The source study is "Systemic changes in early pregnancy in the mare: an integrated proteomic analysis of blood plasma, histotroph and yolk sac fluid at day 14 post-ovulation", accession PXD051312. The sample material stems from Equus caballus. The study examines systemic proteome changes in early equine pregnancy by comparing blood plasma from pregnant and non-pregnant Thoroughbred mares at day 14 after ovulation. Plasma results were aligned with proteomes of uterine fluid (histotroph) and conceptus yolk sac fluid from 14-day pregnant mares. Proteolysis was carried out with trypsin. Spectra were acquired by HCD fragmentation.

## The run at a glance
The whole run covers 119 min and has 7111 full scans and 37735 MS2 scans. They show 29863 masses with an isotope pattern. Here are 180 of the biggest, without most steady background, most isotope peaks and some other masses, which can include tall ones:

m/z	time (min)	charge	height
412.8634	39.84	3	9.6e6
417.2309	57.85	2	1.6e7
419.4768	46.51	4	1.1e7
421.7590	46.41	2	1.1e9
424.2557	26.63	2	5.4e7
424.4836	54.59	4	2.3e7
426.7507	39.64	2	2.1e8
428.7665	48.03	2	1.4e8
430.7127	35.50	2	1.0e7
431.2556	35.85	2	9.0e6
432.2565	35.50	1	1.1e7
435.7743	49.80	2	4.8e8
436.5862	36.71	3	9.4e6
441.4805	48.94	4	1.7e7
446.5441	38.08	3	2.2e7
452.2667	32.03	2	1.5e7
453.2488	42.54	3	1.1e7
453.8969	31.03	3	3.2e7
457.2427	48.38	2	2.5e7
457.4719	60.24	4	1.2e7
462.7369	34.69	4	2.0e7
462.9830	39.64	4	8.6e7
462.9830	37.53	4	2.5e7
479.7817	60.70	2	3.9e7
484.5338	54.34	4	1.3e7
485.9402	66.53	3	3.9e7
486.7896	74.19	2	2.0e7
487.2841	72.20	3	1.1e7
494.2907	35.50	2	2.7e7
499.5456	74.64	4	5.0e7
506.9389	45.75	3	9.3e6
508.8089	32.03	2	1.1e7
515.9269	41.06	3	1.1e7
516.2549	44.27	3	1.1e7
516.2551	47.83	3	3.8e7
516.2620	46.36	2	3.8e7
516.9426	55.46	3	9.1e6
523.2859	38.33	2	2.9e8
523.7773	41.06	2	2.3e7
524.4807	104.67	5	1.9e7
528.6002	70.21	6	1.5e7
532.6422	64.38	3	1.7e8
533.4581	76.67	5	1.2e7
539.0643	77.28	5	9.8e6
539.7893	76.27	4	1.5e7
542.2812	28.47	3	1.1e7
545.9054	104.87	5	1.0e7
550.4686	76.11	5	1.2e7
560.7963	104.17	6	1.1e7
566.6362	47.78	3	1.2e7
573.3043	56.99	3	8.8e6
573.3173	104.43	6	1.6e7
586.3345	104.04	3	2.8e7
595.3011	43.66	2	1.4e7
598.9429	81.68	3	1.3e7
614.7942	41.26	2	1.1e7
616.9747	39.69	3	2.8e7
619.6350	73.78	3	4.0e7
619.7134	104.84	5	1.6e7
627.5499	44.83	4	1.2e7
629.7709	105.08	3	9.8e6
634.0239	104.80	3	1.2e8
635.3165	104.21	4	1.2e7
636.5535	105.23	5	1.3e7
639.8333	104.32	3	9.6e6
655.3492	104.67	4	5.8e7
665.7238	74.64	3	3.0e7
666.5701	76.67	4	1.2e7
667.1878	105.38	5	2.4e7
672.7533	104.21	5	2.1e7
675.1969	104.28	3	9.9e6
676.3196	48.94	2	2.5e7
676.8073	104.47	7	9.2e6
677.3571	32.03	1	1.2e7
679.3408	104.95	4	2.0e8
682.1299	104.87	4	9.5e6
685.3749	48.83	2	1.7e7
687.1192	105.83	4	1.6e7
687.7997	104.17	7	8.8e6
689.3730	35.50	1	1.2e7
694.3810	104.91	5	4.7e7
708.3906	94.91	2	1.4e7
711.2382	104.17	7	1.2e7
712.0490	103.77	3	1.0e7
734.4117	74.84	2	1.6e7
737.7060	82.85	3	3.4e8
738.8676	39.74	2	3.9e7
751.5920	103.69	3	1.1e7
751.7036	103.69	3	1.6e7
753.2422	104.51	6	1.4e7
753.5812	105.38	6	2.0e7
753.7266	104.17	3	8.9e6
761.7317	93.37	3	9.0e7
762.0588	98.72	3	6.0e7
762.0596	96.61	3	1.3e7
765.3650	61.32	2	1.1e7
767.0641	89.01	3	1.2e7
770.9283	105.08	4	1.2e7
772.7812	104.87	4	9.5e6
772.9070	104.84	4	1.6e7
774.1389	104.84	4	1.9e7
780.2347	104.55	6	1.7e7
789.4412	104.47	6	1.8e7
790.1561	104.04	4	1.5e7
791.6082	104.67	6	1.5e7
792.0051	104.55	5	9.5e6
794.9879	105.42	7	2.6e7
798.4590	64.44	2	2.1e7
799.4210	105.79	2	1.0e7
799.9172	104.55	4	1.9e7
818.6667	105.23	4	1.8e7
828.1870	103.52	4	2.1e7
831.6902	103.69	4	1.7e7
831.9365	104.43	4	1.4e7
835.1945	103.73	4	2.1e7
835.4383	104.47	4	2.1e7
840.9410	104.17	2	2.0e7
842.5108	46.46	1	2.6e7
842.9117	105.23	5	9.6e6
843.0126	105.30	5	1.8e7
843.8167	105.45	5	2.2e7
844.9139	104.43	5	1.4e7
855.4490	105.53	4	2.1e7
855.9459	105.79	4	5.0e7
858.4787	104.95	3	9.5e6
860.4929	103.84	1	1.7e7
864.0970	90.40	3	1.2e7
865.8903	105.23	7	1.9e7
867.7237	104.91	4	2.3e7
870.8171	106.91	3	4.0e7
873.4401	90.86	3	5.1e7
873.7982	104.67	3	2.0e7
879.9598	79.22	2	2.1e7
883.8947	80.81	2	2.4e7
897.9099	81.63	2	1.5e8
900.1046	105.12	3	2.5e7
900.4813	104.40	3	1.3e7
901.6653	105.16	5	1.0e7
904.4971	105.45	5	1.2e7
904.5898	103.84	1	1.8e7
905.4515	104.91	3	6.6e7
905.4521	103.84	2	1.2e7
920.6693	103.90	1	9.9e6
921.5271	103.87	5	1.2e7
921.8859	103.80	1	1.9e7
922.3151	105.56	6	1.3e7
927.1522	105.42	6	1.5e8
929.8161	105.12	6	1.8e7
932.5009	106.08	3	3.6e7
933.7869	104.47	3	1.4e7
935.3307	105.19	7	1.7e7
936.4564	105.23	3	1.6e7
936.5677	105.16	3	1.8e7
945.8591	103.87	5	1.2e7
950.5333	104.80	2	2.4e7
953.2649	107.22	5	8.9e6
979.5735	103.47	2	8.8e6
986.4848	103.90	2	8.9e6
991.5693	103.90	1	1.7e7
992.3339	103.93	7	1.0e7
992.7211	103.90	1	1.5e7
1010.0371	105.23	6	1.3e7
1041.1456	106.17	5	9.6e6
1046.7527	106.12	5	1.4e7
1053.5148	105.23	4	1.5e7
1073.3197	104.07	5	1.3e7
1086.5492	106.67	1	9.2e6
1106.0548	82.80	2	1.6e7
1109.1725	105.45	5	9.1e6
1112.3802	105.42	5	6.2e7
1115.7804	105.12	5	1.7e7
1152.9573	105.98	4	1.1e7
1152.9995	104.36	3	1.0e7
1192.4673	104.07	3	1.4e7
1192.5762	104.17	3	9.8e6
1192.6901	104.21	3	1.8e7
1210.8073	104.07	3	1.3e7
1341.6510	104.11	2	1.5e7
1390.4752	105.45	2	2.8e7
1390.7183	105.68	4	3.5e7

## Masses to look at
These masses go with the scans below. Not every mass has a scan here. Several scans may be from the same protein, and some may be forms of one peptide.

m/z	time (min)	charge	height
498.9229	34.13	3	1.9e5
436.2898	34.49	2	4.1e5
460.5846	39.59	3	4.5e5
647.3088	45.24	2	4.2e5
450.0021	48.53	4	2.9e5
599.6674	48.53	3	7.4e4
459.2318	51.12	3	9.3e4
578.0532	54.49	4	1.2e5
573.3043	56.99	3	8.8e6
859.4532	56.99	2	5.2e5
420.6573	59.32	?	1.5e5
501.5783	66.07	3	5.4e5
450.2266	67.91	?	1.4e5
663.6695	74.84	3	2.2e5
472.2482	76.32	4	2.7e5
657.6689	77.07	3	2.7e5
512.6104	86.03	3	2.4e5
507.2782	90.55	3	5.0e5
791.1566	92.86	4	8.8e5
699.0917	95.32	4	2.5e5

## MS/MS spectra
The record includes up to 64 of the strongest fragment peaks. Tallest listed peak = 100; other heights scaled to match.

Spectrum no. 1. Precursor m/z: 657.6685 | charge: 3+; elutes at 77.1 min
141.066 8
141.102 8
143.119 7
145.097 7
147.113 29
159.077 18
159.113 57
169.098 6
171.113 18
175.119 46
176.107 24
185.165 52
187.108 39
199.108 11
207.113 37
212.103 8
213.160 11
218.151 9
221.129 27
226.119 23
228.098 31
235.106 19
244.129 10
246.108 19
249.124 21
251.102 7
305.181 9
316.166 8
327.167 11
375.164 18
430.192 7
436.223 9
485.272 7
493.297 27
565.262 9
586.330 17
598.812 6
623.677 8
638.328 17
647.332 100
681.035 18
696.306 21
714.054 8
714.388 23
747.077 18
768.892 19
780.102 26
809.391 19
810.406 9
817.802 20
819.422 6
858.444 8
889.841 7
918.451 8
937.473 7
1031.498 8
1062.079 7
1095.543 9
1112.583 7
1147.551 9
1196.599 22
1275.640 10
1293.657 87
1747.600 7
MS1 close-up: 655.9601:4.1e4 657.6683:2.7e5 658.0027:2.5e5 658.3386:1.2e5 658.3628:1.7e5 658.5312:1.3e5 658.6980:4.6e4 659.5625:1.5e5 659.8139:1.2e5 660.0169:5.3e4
Fragment assignments:
147.113 → y1 +K
218.151 → y2 +A
305.181 → y3 +S
436.223 → y4 +M
565.262 → y5 +E
696.306 → y6 +M
809.391 → y7 +I
937.473 → y8 +K
1095.543 → y10 +GT
1196.599 → y11 +T
598.812 → y11^2
1293.657 → y12 +P
647.332 → y12^2
768.892 → y15^2 +GSV
819.422 → y16^2 +T
187.108 → b2 +VS
1275.640 → y12-18
638.328 → y12-18^2
810.406 → y16-18^2
169.098 → b2-18
316.166 → b3-18
858.444 → b9-18
159.113 → a2
141.066 → int TG-18
159.077 → int TG
171.113 → int PT-28
199.108 → int PT
207.113 → int SF-28
221.129 → int FT-28
226.119 → int GSV-18
228.098 → int TGS-18
235.106 → int SF
244.129 → int GSV
246.108 → int TGS
249.124 → int FT
485.272 → int PTGTK
Top candidate: VSFTGSVPTGTKIMEMSAK
Probability: 99%
Lower-ranked matches: none found

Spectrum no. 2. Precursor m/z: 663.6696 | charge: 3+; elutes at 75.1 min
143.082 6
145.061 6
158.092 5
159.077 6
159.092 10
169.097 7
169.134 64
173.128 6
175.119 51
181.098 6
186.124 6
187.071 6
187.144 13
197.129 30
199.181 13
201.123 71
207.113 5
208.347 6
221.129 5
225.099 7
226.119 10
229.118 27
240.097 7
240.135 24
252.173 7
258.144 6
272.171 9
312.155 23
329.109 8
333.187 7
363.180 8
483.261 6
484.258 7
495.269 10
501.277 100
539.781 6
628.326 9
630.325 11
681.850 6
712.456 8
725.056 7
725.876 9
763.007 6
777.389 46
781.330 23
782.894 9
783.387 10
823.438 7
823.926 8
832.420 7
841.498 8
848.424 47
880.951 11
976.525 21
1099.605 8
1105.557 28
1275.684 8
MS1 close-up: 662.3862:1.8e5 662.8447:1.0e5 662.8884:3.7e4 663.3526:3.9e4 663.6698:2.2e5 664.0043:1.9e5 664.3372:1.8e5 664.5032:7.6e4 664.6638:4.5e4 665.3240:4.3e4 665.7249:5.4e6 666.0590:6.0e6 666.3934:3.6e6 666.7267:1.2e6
Fragment assignments:
175.119 → y1 +R
333.187 → y3 +TG
501.277 → y5 +PA
630.325 → y6 +E
777.389 → y7 +F
848.424 → y8 +A
976.525 → y9 +K
1105.557 → y10 +E
1275.684 → y12 +GI
681.850 → y13^2 +S
782.894 → y15^2 +DS
832.420 → y16^2 +V
880.951 → y17^2 +P
229.118 → b2 +VE
158.092 → y1-17
483.261 → y5-18
484.258 → y5-17
201.123 → a2
145.061 → int SG
159.077 → int TG
169.097 → int PA
169.134 → int PV-28
197.129 → int PV
240.135 → int EK-18
258.144 → int EK
312.155 → int PVD
Top candidate: VEPVDSSGIEKAFEPATGR
Probability: 99%
Lower-ranked matches: none found

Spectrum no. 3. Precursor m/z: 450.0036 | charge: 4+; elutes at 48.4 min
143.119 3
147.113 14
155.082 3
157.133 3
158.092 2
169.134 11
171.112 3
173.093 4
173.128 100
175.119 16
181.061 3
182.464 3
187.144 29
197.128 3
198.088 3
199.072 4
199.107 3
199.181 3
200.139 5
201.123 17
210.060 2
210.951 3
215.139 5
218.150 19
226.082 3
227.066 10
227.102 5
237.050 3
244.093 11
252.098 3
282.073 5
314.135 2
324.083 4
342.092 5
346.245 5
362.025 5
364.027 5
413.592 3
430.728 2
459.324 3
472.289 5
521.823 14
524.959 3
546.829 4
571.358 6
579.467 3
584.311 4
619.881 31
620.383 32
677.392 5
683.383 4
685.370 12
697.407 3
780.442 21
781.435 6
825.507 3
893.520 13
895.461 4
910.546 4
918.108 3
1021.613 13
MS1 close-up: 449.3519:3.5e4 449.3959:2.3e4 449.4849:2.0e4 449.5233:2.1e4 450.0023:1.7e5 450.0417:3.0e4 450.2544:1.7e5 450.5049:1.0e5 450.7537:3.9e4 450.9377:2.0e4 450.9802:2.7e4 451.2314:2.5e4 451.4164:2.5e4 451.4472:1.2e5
Fragment assignments:
147.113 → y1 +K
218.150 → y2 +A
346.245 → y3 +K
459.324 → y4 +I
472.289 → y8^2
521.823 → y9^2 +V
571.358 → y10^2 +V
619.881 → y11^2 +P
413.592 → y11^3
677.392 → y12^2 +D
201.123 → b2 +SL
200.139 → y2-18
173.128 → a2
169.134 → int PV-28
197.128 → int PV
244.093 → int DQ
620.383 → y11^2+i
Top candidate: SLDQDPVVRAQEIKAK
Probability: 99%
Lower-ranked matches: none found

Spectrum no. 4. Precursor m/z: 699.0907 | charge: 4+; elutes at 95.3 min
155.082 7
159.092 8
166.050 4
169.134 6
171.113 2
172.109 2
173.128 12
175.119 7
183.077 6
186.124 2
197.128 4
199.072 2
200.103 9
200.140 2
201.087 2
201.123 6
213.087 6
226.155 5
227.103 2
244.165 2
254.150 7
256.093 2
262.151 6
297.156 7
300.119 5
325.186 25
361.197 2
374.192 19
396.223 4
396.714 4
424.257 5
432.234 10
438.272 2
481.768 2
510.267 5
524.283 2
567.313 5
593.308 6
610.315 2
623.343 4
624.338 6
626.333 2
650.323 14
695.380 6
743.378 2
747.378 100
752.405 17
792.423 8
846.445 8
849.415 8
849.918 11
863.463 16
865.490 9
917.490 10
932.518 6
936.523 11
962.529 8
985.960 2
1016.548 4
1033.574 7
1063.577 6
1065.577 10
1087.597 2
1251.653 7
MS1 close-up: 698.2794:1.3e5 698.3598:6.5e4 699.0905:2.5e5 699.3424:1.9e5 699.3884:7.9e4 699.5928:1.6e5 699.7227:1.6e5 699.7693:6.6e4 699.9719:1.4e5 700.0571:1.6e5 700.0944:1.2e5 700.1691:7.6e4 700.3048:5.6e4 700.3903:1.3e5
Fragment assignments:
175.119 → y1 +R
510.267 → y4 +ATY
695.380 → y6 +GK
752.405 → y7 +G
865.490 → y8 +L
936.523 → y9 +A
1065.577 → y10 +E
1251.653 → y11 +W
626.333 → y11^2
743.378 → y13^2 +SF
849.415 → y15^2 +PD
985.960 → y18^2 +GSE
200.103 → b2 +AQ
297.156 → b3 +P
396.223 → b4 +V
524.283 → b5 +Q
623.343 → b6 +V
183.077 → b2-17
172.109 → a2
300.119 → int PDS
325.186 → int QPV
424.257 → int PVQV
624.338 → int PVQVAE
159.092 → W immonium
849.918 → y15^2+i
Top candidate: AQPVQVAEGSEPDSFWEALGGKATYR
Probability: 99%
Lower-ranked matches: none found

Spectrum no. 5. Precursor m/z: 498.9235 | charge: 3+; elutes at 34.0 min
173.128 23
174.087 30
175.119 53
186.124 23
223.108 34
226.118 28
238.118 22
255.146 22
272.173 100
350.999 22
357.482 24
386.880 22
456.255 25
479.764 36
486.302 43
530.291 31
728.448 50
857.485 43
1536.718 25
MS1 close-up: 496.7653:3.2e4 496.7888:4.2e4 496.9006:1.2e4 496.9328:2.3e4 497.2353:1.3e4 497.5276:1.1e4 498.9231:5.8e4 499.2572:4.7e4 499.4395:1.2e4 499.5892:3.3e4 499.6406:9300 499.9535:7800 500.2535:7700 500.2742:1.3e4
Fragment assignments:
175.119 → y1 +R
272.173 → y2 +P
486.302 → y4 +TL
728.448 → y6 +NK
857.485 → y7 +E
479.764 → y8^2 +T
530.291 → y9^2 +T
255.146 → y2-17
174.087 → a2
Top candidate: NSYATTENKTLPR
Probability: 99%
Lower-ranked matches: none found

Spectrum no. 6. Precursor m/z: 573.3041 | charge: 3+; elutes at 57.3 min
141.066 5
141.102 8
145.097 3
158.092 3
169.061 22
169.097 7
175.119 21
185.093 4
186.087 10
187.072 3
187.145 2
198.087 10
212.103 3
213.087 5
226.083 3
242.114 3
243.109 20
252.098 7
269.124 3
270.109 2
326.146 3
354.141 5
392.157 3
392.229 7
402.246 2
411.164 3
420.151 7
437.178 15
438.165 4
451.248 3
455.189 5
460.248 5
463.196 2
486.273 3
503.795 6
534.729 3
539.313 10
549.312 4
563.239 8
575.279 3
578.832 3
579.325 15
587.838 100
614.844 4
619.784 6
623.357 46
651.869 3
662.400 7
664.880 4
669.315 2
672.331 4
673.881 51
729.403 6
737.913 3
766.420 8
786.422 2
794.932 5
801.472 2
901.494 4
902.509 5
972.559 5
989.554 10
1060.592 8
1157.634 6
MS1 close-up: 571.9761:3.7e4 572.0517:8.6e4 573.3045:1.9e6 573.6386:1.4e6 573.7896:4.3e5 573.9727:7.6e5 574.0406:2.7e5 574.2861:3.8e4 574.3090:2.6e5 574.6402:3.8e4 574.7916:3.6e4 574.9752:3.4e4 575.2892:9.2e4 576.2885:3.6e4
Fragment assignments:
175.119 → y1 +R
402.246 → y3 +QV
549.312 → y4 +F
662.400 → y5 +L
503.795 → y8^2 +STR
539.313 → y9^2 +A
587.838 → y10^2 +P
623.357 → y11^2 +A
673.881 → y12^2 +T
737.913 → y13^2 +Q
766.420 → y14^2 +G
794.932 → y15^2 +G
187.072 → b2 +EG
158.092 → y1-17
801.472 → y6-17
989.554 → y8-17
1060.592 → y9-17
1157.634 → y10-17
578.832 → y10-18^2
579.325 → y10-17^2
614.844 → y11-17^2
664.880 → y12-18^2
729.403 → y13-17^2
786.422 → y15-17^2
169.061 → b2-18
226.083 → b3-18
354.141 → b4-18
455.189 → b5-18
141.102 → int AP-28
169.097 → int AP
186.087 → int GQ
243.109 → int GGQ
Top candidate: EGGQTAPASTRLFQVR
Probability: 99%
Lower-ranked matches: none found

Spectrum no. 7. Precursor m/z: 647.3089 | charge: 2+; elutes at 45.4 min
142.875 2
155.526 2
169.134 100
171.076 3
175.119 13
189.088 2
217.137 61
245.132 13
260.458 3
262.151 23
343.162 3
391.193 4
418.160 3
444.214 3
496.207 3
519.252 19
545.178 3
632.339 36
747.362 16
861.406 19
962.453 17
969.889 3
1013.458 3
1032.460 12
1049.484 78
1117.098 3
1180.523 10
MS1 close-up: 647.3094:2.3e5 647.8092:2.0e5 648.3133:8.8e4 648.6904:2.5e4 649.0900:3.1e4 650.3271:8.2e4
Fragment assignments:
175.119 → y1 +R
262.151 → y2 +S
391.193 → y3 +E
519.252 → y4 +Q
632.339 → y5 +L
747.362 → y6 +D
861.406 → y7 +N
962.453 → y8 +T
1049.484 → y9 +S
1180.523 → y10 +M
245.132 → b2 +LM
1032.460 → b9
217.137 → a2
171.076 → int ST-18
189.088 → int ST
343.162 → int NDL
418.160 → int STND
Top candidate: LMSTNDLQESR
Probability: 99%
Lower-ranked matches: none found

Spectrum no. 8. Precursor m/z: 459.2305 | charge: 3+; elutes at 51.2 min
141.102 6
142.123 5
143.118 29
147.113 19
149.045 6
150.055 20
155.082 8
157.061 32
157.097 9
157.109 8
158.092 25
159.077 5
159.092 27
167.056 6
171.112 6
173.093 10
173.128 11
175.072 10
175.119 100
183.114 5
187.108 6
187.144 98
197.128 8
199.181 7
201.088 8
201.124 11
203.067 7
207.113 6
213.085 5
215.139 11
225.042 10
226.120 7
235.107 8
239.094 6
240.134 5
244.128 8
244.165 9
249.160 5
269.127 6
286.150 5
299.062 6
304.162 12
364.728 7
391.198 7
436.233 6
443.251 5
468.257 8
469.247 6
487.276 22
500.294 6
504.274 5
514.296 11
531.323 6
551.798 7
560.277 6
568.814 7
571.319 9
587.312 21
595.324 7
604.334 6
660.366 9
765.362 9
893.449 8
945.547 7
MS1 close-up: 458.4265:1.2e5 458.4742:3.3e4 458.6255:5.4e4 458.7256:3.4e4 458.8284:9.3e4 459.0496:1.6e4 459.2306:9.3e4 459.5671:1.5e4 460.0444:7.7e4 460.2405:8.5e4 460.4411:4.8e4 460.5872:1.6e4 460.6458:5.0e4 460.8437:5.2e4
Fragment assignments:
175.119 → y1 +R
304.162 → y2 +E
391.198 → y3 +S
504.274 → y4 +L
487.276 → y8^2
551.798 → y9^2 +E
587.312 → y10^2 +A
203.067 → b2 +SD
157.109 → y1-18
158.092 → y1-17
286.150 → y2-18
244.128 → y4-17^2
175.072 → a2
443.251 → int LLSE
Top candidate: SDAEAERLLSER
Probability: 99%
Lower-ranked matches: none found

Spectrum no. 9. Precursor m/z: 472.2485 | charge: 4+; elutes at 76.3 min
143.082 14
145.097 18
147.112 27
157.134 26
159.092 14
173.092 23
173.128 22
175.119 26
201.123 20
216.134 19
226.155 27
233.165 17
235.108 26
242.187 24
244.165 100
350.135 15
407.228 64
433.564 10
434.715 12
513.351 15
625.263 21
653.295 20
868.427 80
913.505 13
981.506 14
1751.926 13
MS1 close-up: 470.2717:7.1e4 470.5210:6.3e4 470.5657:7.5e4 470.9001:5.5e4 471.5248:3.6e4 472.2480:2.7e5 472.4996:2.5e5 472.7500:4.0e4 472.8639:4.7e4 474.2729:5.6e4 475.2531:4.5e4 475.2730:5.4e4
Fragment assignments:
147.112 → y1 +K
244.165 → y2 +P
407.228 → y3 +Y
653.295 → y5 +MD
868.427 → y7 +SK
434.715 → y7^2
981.506 → y8 +I
143.082 → b2 +AA
226.155 → y2-18
145.097 → int TA-28
173.092 → int TA
173.128 → int IS-28
201.123 → int IS
216.134 → int SK
242.187 → int LK
350.135 → int SDF
Top candidate: AALKTASDFISKMDYPK
Probability: 90%
Lower-ranked matches: none found

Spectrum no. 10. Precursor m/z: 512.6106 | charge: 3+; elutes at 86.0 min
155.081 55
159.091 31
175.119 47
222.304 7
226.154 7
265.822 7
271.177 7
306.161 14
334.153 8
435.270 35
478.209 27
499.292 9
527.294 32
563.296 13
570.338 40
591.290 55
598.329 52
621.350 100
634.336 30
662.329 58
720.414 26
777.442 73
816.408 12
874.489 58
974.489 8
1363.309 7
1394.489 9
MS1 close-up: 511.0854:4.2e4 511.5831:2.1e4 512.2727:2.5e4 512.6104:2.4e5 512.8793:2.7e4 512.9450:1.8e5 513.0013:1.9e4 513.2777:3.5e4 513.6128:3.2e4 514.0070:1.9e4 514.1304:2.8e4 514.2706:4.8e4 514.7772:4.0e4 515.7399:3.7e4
Fragment assignments:
175.119 → y1 +R
435.270 → y3 +FL
621.350 → y4 +W
720.414 → y5 +V
777.442 → y6 +G
874.489 → y7 +P
478.209 → b4
591.290 → b5 +L
662.329 → b6 +A
816.408 → b8 +PG
271.177 → y2-17
527.294 → b5-64
598.329 → b6-64
563.296 → a5
634.336 → a6
155.081 → int PG
306.161 → int WF-28
334.153 → int WF
159.091 → W immonium
Top candidate: M(ox)RSSLAPGVWFLR
Probability: 99%
Lower-ranked matches: none found

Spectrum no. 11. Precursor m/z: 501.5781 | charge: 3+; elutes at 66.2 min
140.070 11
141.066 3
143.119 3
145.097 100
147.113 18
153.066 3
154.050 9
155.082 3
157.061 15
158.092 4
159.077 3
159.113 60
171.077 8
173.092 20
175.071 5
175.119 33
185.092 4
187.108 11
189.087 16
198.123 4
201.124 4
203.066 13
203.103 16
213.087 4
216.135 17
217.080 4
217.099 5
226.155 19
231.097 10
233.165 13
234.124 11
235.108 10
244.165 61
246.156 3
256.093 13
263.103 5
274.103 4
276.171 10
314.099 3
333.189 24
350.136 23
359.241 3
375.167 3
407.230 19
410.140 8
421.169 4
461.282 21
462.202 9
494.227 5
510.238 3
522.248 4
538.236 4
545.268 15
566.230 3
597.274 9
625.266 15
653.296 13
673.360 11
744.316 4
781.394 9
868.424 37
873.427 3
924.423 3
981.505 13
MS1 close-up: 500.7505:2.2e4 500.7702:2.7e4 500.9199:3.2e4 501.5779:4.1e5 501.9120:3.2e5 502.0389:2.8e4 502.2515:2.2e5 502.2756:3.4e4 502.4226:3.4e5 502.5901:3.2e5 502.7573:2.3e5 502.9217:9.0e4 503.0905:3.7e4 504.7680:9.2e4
Compared with scan 9, the neutral mass is about 383.25 Da lighter. Recurring here: scan 9's y1, y2, y3, y5, y7 and y8.
Fragment assignments:
147.113 → y1 +K
244.165 → y2 +P
407.230 → y3 +Y
653.296 → y5 +MD
781.394 → y6 +K
868.424 → y7 +S
981.505 → y8 +I
173.092 → b2 +TA
226.155 → y2-18
155.082 → b2-18
145.097 → a2
256.093 → int ASD-18
274.103 → int ASD
350.136 → int SDF
375.167 → int KMD
410.140 → int MDY
421.169 → int ASDF
462.202 → int SKMD
538.236 → int KMDY
Top candidate: TASDFISKMDYPK
Probability: 99%
Lower-ranked matches: none found

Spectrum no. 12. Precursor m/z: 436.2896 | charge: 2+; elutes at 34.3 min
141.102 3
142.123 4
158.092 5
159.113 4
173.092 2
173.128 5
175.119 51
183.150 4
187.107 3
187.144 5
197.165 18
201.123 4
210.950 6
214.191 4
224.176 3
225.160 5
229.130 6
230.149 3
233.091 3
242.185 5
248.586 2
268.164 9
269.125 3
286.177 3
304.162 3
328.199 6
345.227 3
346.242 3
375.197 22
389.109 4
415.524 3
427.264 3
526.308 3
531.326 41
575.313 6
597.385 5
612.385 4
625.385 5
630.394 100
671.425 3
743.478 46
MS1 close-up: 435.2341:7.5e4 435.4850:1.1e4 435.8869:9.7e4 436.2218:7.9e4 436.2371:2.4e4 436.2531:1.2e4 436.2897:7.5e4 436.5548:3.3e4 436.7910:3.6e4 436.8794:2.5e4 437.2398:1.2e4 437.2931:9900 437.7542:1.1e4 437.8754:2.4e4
Fragment assignments:
175.119 → y1 +R
345.227 → y3 +VA
531.326 → y5 +SV
630.394 → y6 +V
743.478 → y7 +I
242.185 → b2 +KI
158.092 → y1-17
229.130 → y2-17
328.199 → y3-17
427.264 → y4-17
612.385 → y6-18
224.176 → b2-18
225.160 → b2-17
214.191 → a2
159.113 → int VS-28
187.107 → int VS
268.164 → int VSV-18
286.177 → int VSV
Top candidate: KIVSVVAR
Probability: 99%
Lower-ranked matches: none found

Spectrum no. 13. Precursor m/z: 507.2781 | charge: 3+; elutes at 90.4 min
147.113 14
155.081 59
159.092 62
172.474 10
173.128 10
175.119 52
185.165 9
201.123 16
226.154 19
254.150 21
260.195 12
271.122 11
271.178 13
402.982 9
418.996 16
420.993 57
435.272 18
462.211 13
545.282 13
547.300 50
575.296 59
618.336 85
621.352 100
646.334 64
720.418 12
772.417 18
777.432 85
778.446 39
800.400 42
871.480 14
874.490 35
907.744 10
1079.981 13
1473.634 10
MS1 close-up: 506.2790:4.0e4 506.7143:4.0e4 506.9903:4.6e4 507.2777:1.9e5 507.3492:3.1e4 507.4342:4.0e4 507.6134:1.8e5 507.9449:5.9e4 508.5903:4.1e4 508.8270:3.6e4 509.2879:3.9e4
Compared with scan 10, the neutral mass is about 16.00 Da lighter. Shared peaks include that scan's y1, y3, y4, y5, y6 and y7. Shifted by that mass: that scan's b4 to 462.211, b5 to 575.296, b6 to 646.334, b8 to 800.400.
Fragment assignments:
175.119 → y1 +R
435.272 → y3 +FL
621.352 → y4 +W
720.418 → y5 +V
777.432 → y6 +G
874.490 → y7 +P
462.211 → b4
575.296 → b5 +L
646.334 → b6 +A
800.400 → b8 +PG
271.178 → y2-17
271.122 → b2-17
547.300 → a5
618.336 → a6
772.417 → a8
155.081 → int PG
173.128 → int SL-28
201.123 → int SL
254.150 → int PGV
159.092 → W immonium
Top candidate: MRSSLAPGVWFLR
Probability: 99%
Lower-ranked matches: none found

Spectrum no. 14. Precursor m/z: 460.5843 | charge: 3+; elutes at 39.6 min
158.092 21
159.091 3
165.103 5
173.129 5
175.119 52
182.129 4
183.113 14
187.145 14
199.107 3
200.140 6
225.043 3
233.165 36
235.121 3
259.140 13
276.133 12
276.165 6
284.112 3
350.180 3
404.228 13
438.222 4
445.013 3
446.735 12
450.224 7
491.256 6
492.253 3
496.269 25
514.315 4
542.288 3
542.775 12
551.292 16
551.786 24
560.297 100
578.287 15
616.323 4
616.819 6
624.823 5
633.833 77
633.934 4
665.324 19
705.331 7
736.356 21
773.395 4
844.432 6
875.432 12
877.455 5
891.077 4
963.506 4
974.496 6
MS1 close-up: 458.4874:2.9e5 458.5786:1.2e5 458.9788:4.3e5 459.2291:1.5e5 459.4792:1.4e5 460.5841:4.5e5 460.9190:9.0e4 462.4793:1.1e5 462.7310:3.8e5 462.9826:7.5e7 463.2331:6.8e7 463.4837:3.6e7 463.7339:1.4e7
Fragment assignments:
175.119 → y1 +R
276.165 → y2 +T
404.228 → y4 +GA
491.256 → y5 +S
578.287 → y6 +S
665.324 → y7 +S
736.356 → y8 +A
446.735 → y9^2 +R
496.269 → y10^2 +V
560.297 → y11^2 +Q
633.833 → y12^2 +F
158.092 → y1-17
259.140 → y2-17
165.103 → y3-18^2
875.432 → y9-17
438.222 → y9-17^2
974.496 → y10-17
551.292 → y11-18^2
551.786 → y11-17^2
624.823 → y12-18^2
233.165 → a2
276.133 → int FQ
Top candidate: LFQVRASSSGATR
Probability: 99%
Lower-ranked matches: none found

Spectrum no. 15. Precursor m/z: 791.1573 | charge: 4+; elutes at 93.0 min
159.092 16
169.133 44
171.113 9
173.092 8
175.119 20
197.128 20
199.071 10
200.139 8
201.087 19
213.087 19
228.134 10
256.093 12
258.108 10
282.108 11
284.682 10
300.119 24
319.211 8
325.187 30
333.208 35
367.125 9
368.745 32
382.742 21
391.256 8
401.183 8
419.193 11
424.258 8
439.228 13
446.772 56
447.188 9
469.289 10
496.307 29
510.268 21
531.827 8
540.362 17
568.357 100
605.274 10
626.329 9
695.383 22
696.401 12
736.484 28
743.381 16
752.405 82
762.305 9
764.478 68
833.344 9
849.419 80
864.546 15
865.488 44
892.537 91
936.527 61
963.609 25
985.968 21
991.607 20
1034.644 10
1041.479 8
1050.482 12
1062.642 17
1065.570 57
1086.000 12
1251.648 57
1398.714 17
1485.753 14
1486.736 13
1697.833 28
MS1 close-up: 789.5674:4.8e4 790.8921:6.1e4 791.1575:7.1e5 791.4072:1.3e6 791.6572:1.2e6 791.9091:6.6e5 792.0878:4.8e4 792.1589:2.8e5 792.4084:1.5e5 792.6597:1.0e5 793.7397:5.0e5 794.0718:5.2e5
Relative to scan 4, this peptide measures about 368.27 Da heavier. Shared peaks include scan 4's y8, y9, y10, y11, y11^2, y13^2, y15^2 and y18^2. Moved by the same mass: scan 4's b2 to 568.357 (b5 here), b4 to 764.478 (b7 here), b5 to 892.537 (b8 here), b6 to 991.607 (b9 here).
Fragment assignments:
175.119 → y1 +R
439.228 → y3 +TY
510.268 → y4 +A
695.383 → y6 +GK
752.405 → y7 +G
865.488 → y8 +L
936.527 → y9 +A
1065.570 → y10 +E
1251.648 → y11 +W
626.329 → y11^2
1398.714 → y12 +F
1485.753 → y13 +S
743.381 → y13^2
1697.833 → y15 +PD
849.419 → y15^2
985.968 → y18^2 +GSE
1050.482 → y19^2 +E
1086.000 → y20^2 +A
568.357 → b5
284.682 → b5^2
333.208 → b6^2 +P
764.478 → b7 +V
382.742 → b7^2
892.537 → b8 +Q
446.772 → b8^2
991.607 → b9 +V
496.307 → b9^2
1062.642 → b10 +A
531.827 → b10^2
1041.479 → y19-18^2
540.362 → a5
736.484 → a7
864.546 → a8
963.609 → a9
1034.644 → a10
169.133 → int PV-28
171.113 → int VA
173.092 → int AT
197.128 → int PV
200.139 → int KA
201.087 → int AE
213.087 → int PD
228.134 → int VQ
258.108 → int AEG
282.108 → int PDS-18
300.119 → int PDS
325.187 → int QPV
424.258 → int PVQV
447.188 → int PDSF
469.289 → int LRAQ
762.305 → int PDSFWE
159.092 → W immonium
Top candidate: VLRAQPVQVAEGSEPDSFWEALGGKATYR
Probability: 99%
Lower-ranked matches: none found

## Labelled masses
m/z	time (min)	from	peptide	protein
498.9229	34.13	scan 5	NSYATTENKTLPR	BAIAP2
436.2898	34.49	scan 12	KIVSVVAR	LGMN
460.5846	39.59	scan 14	LFQVRASSSGATR	GSN
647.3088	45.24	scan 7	LMSTNDLQESR	LGMN
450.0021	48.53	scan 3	SLDQDPVVRAQEIKAK	HSPH1
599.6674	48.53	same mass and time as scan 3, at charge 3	SLDQDPVVRAQEIKAK	HSPH1
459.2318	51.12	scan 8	SDAEAERLLSER	LGMN
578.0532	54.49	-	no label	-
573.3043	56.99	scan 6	EGGQTAPASTRLFQVR	GSN
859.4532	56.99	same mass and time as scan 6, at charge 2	EGGQTAPASTRLFQVR	GSN
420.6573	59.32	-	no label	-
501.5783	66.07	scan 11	TASDFISKMDYPK	GSN
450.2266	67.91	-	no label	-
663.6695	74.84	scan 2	VEPVDSSGIEKAFEPATGR	Aldehyde dehydrogenase 9 family member A1 (A0A9L0T384)
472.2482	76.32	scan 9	AALKTASDFISKMDYPK	GSN
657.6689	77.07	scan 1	VSFTGSVPTGTKIMEMSAK	Aldehyde dehydrogenase 9 family member A1 (A0A9L0T384)
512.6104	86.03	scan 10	M(ox)RSSLAPGVWFLR	SLC37A2
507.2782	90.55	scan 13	MRSSLAPGVWFLR	SLC37A2
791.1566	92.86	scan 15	VLRAQPVQVAEGSEPDSFWEALGGKATYR	GSN
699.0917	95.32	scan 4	AQPVQVAEGSEPDSFWEALGGKATYR	GSN

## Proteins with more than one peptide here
- Scans 1 and 2: 2 peptides of Aldehyde dehydrogenase 9 family member A1 (A0A9L0T384). These scans cover residues 44-62 and 232-250 of its 498 residues.
- Scans 4, 6, 9, 11, 14 and 15: 6 peptides of Gelsolin (GSN, Q28372). These scans cover residues 306-322, 503-526 and 573-601 of its 731 residues.
- Scans 7, 8 and 12: 3 peptides of Legumain (LGMN, F6QSX9). These scans cover residues 330-340 and 362-381 of its 444 residues.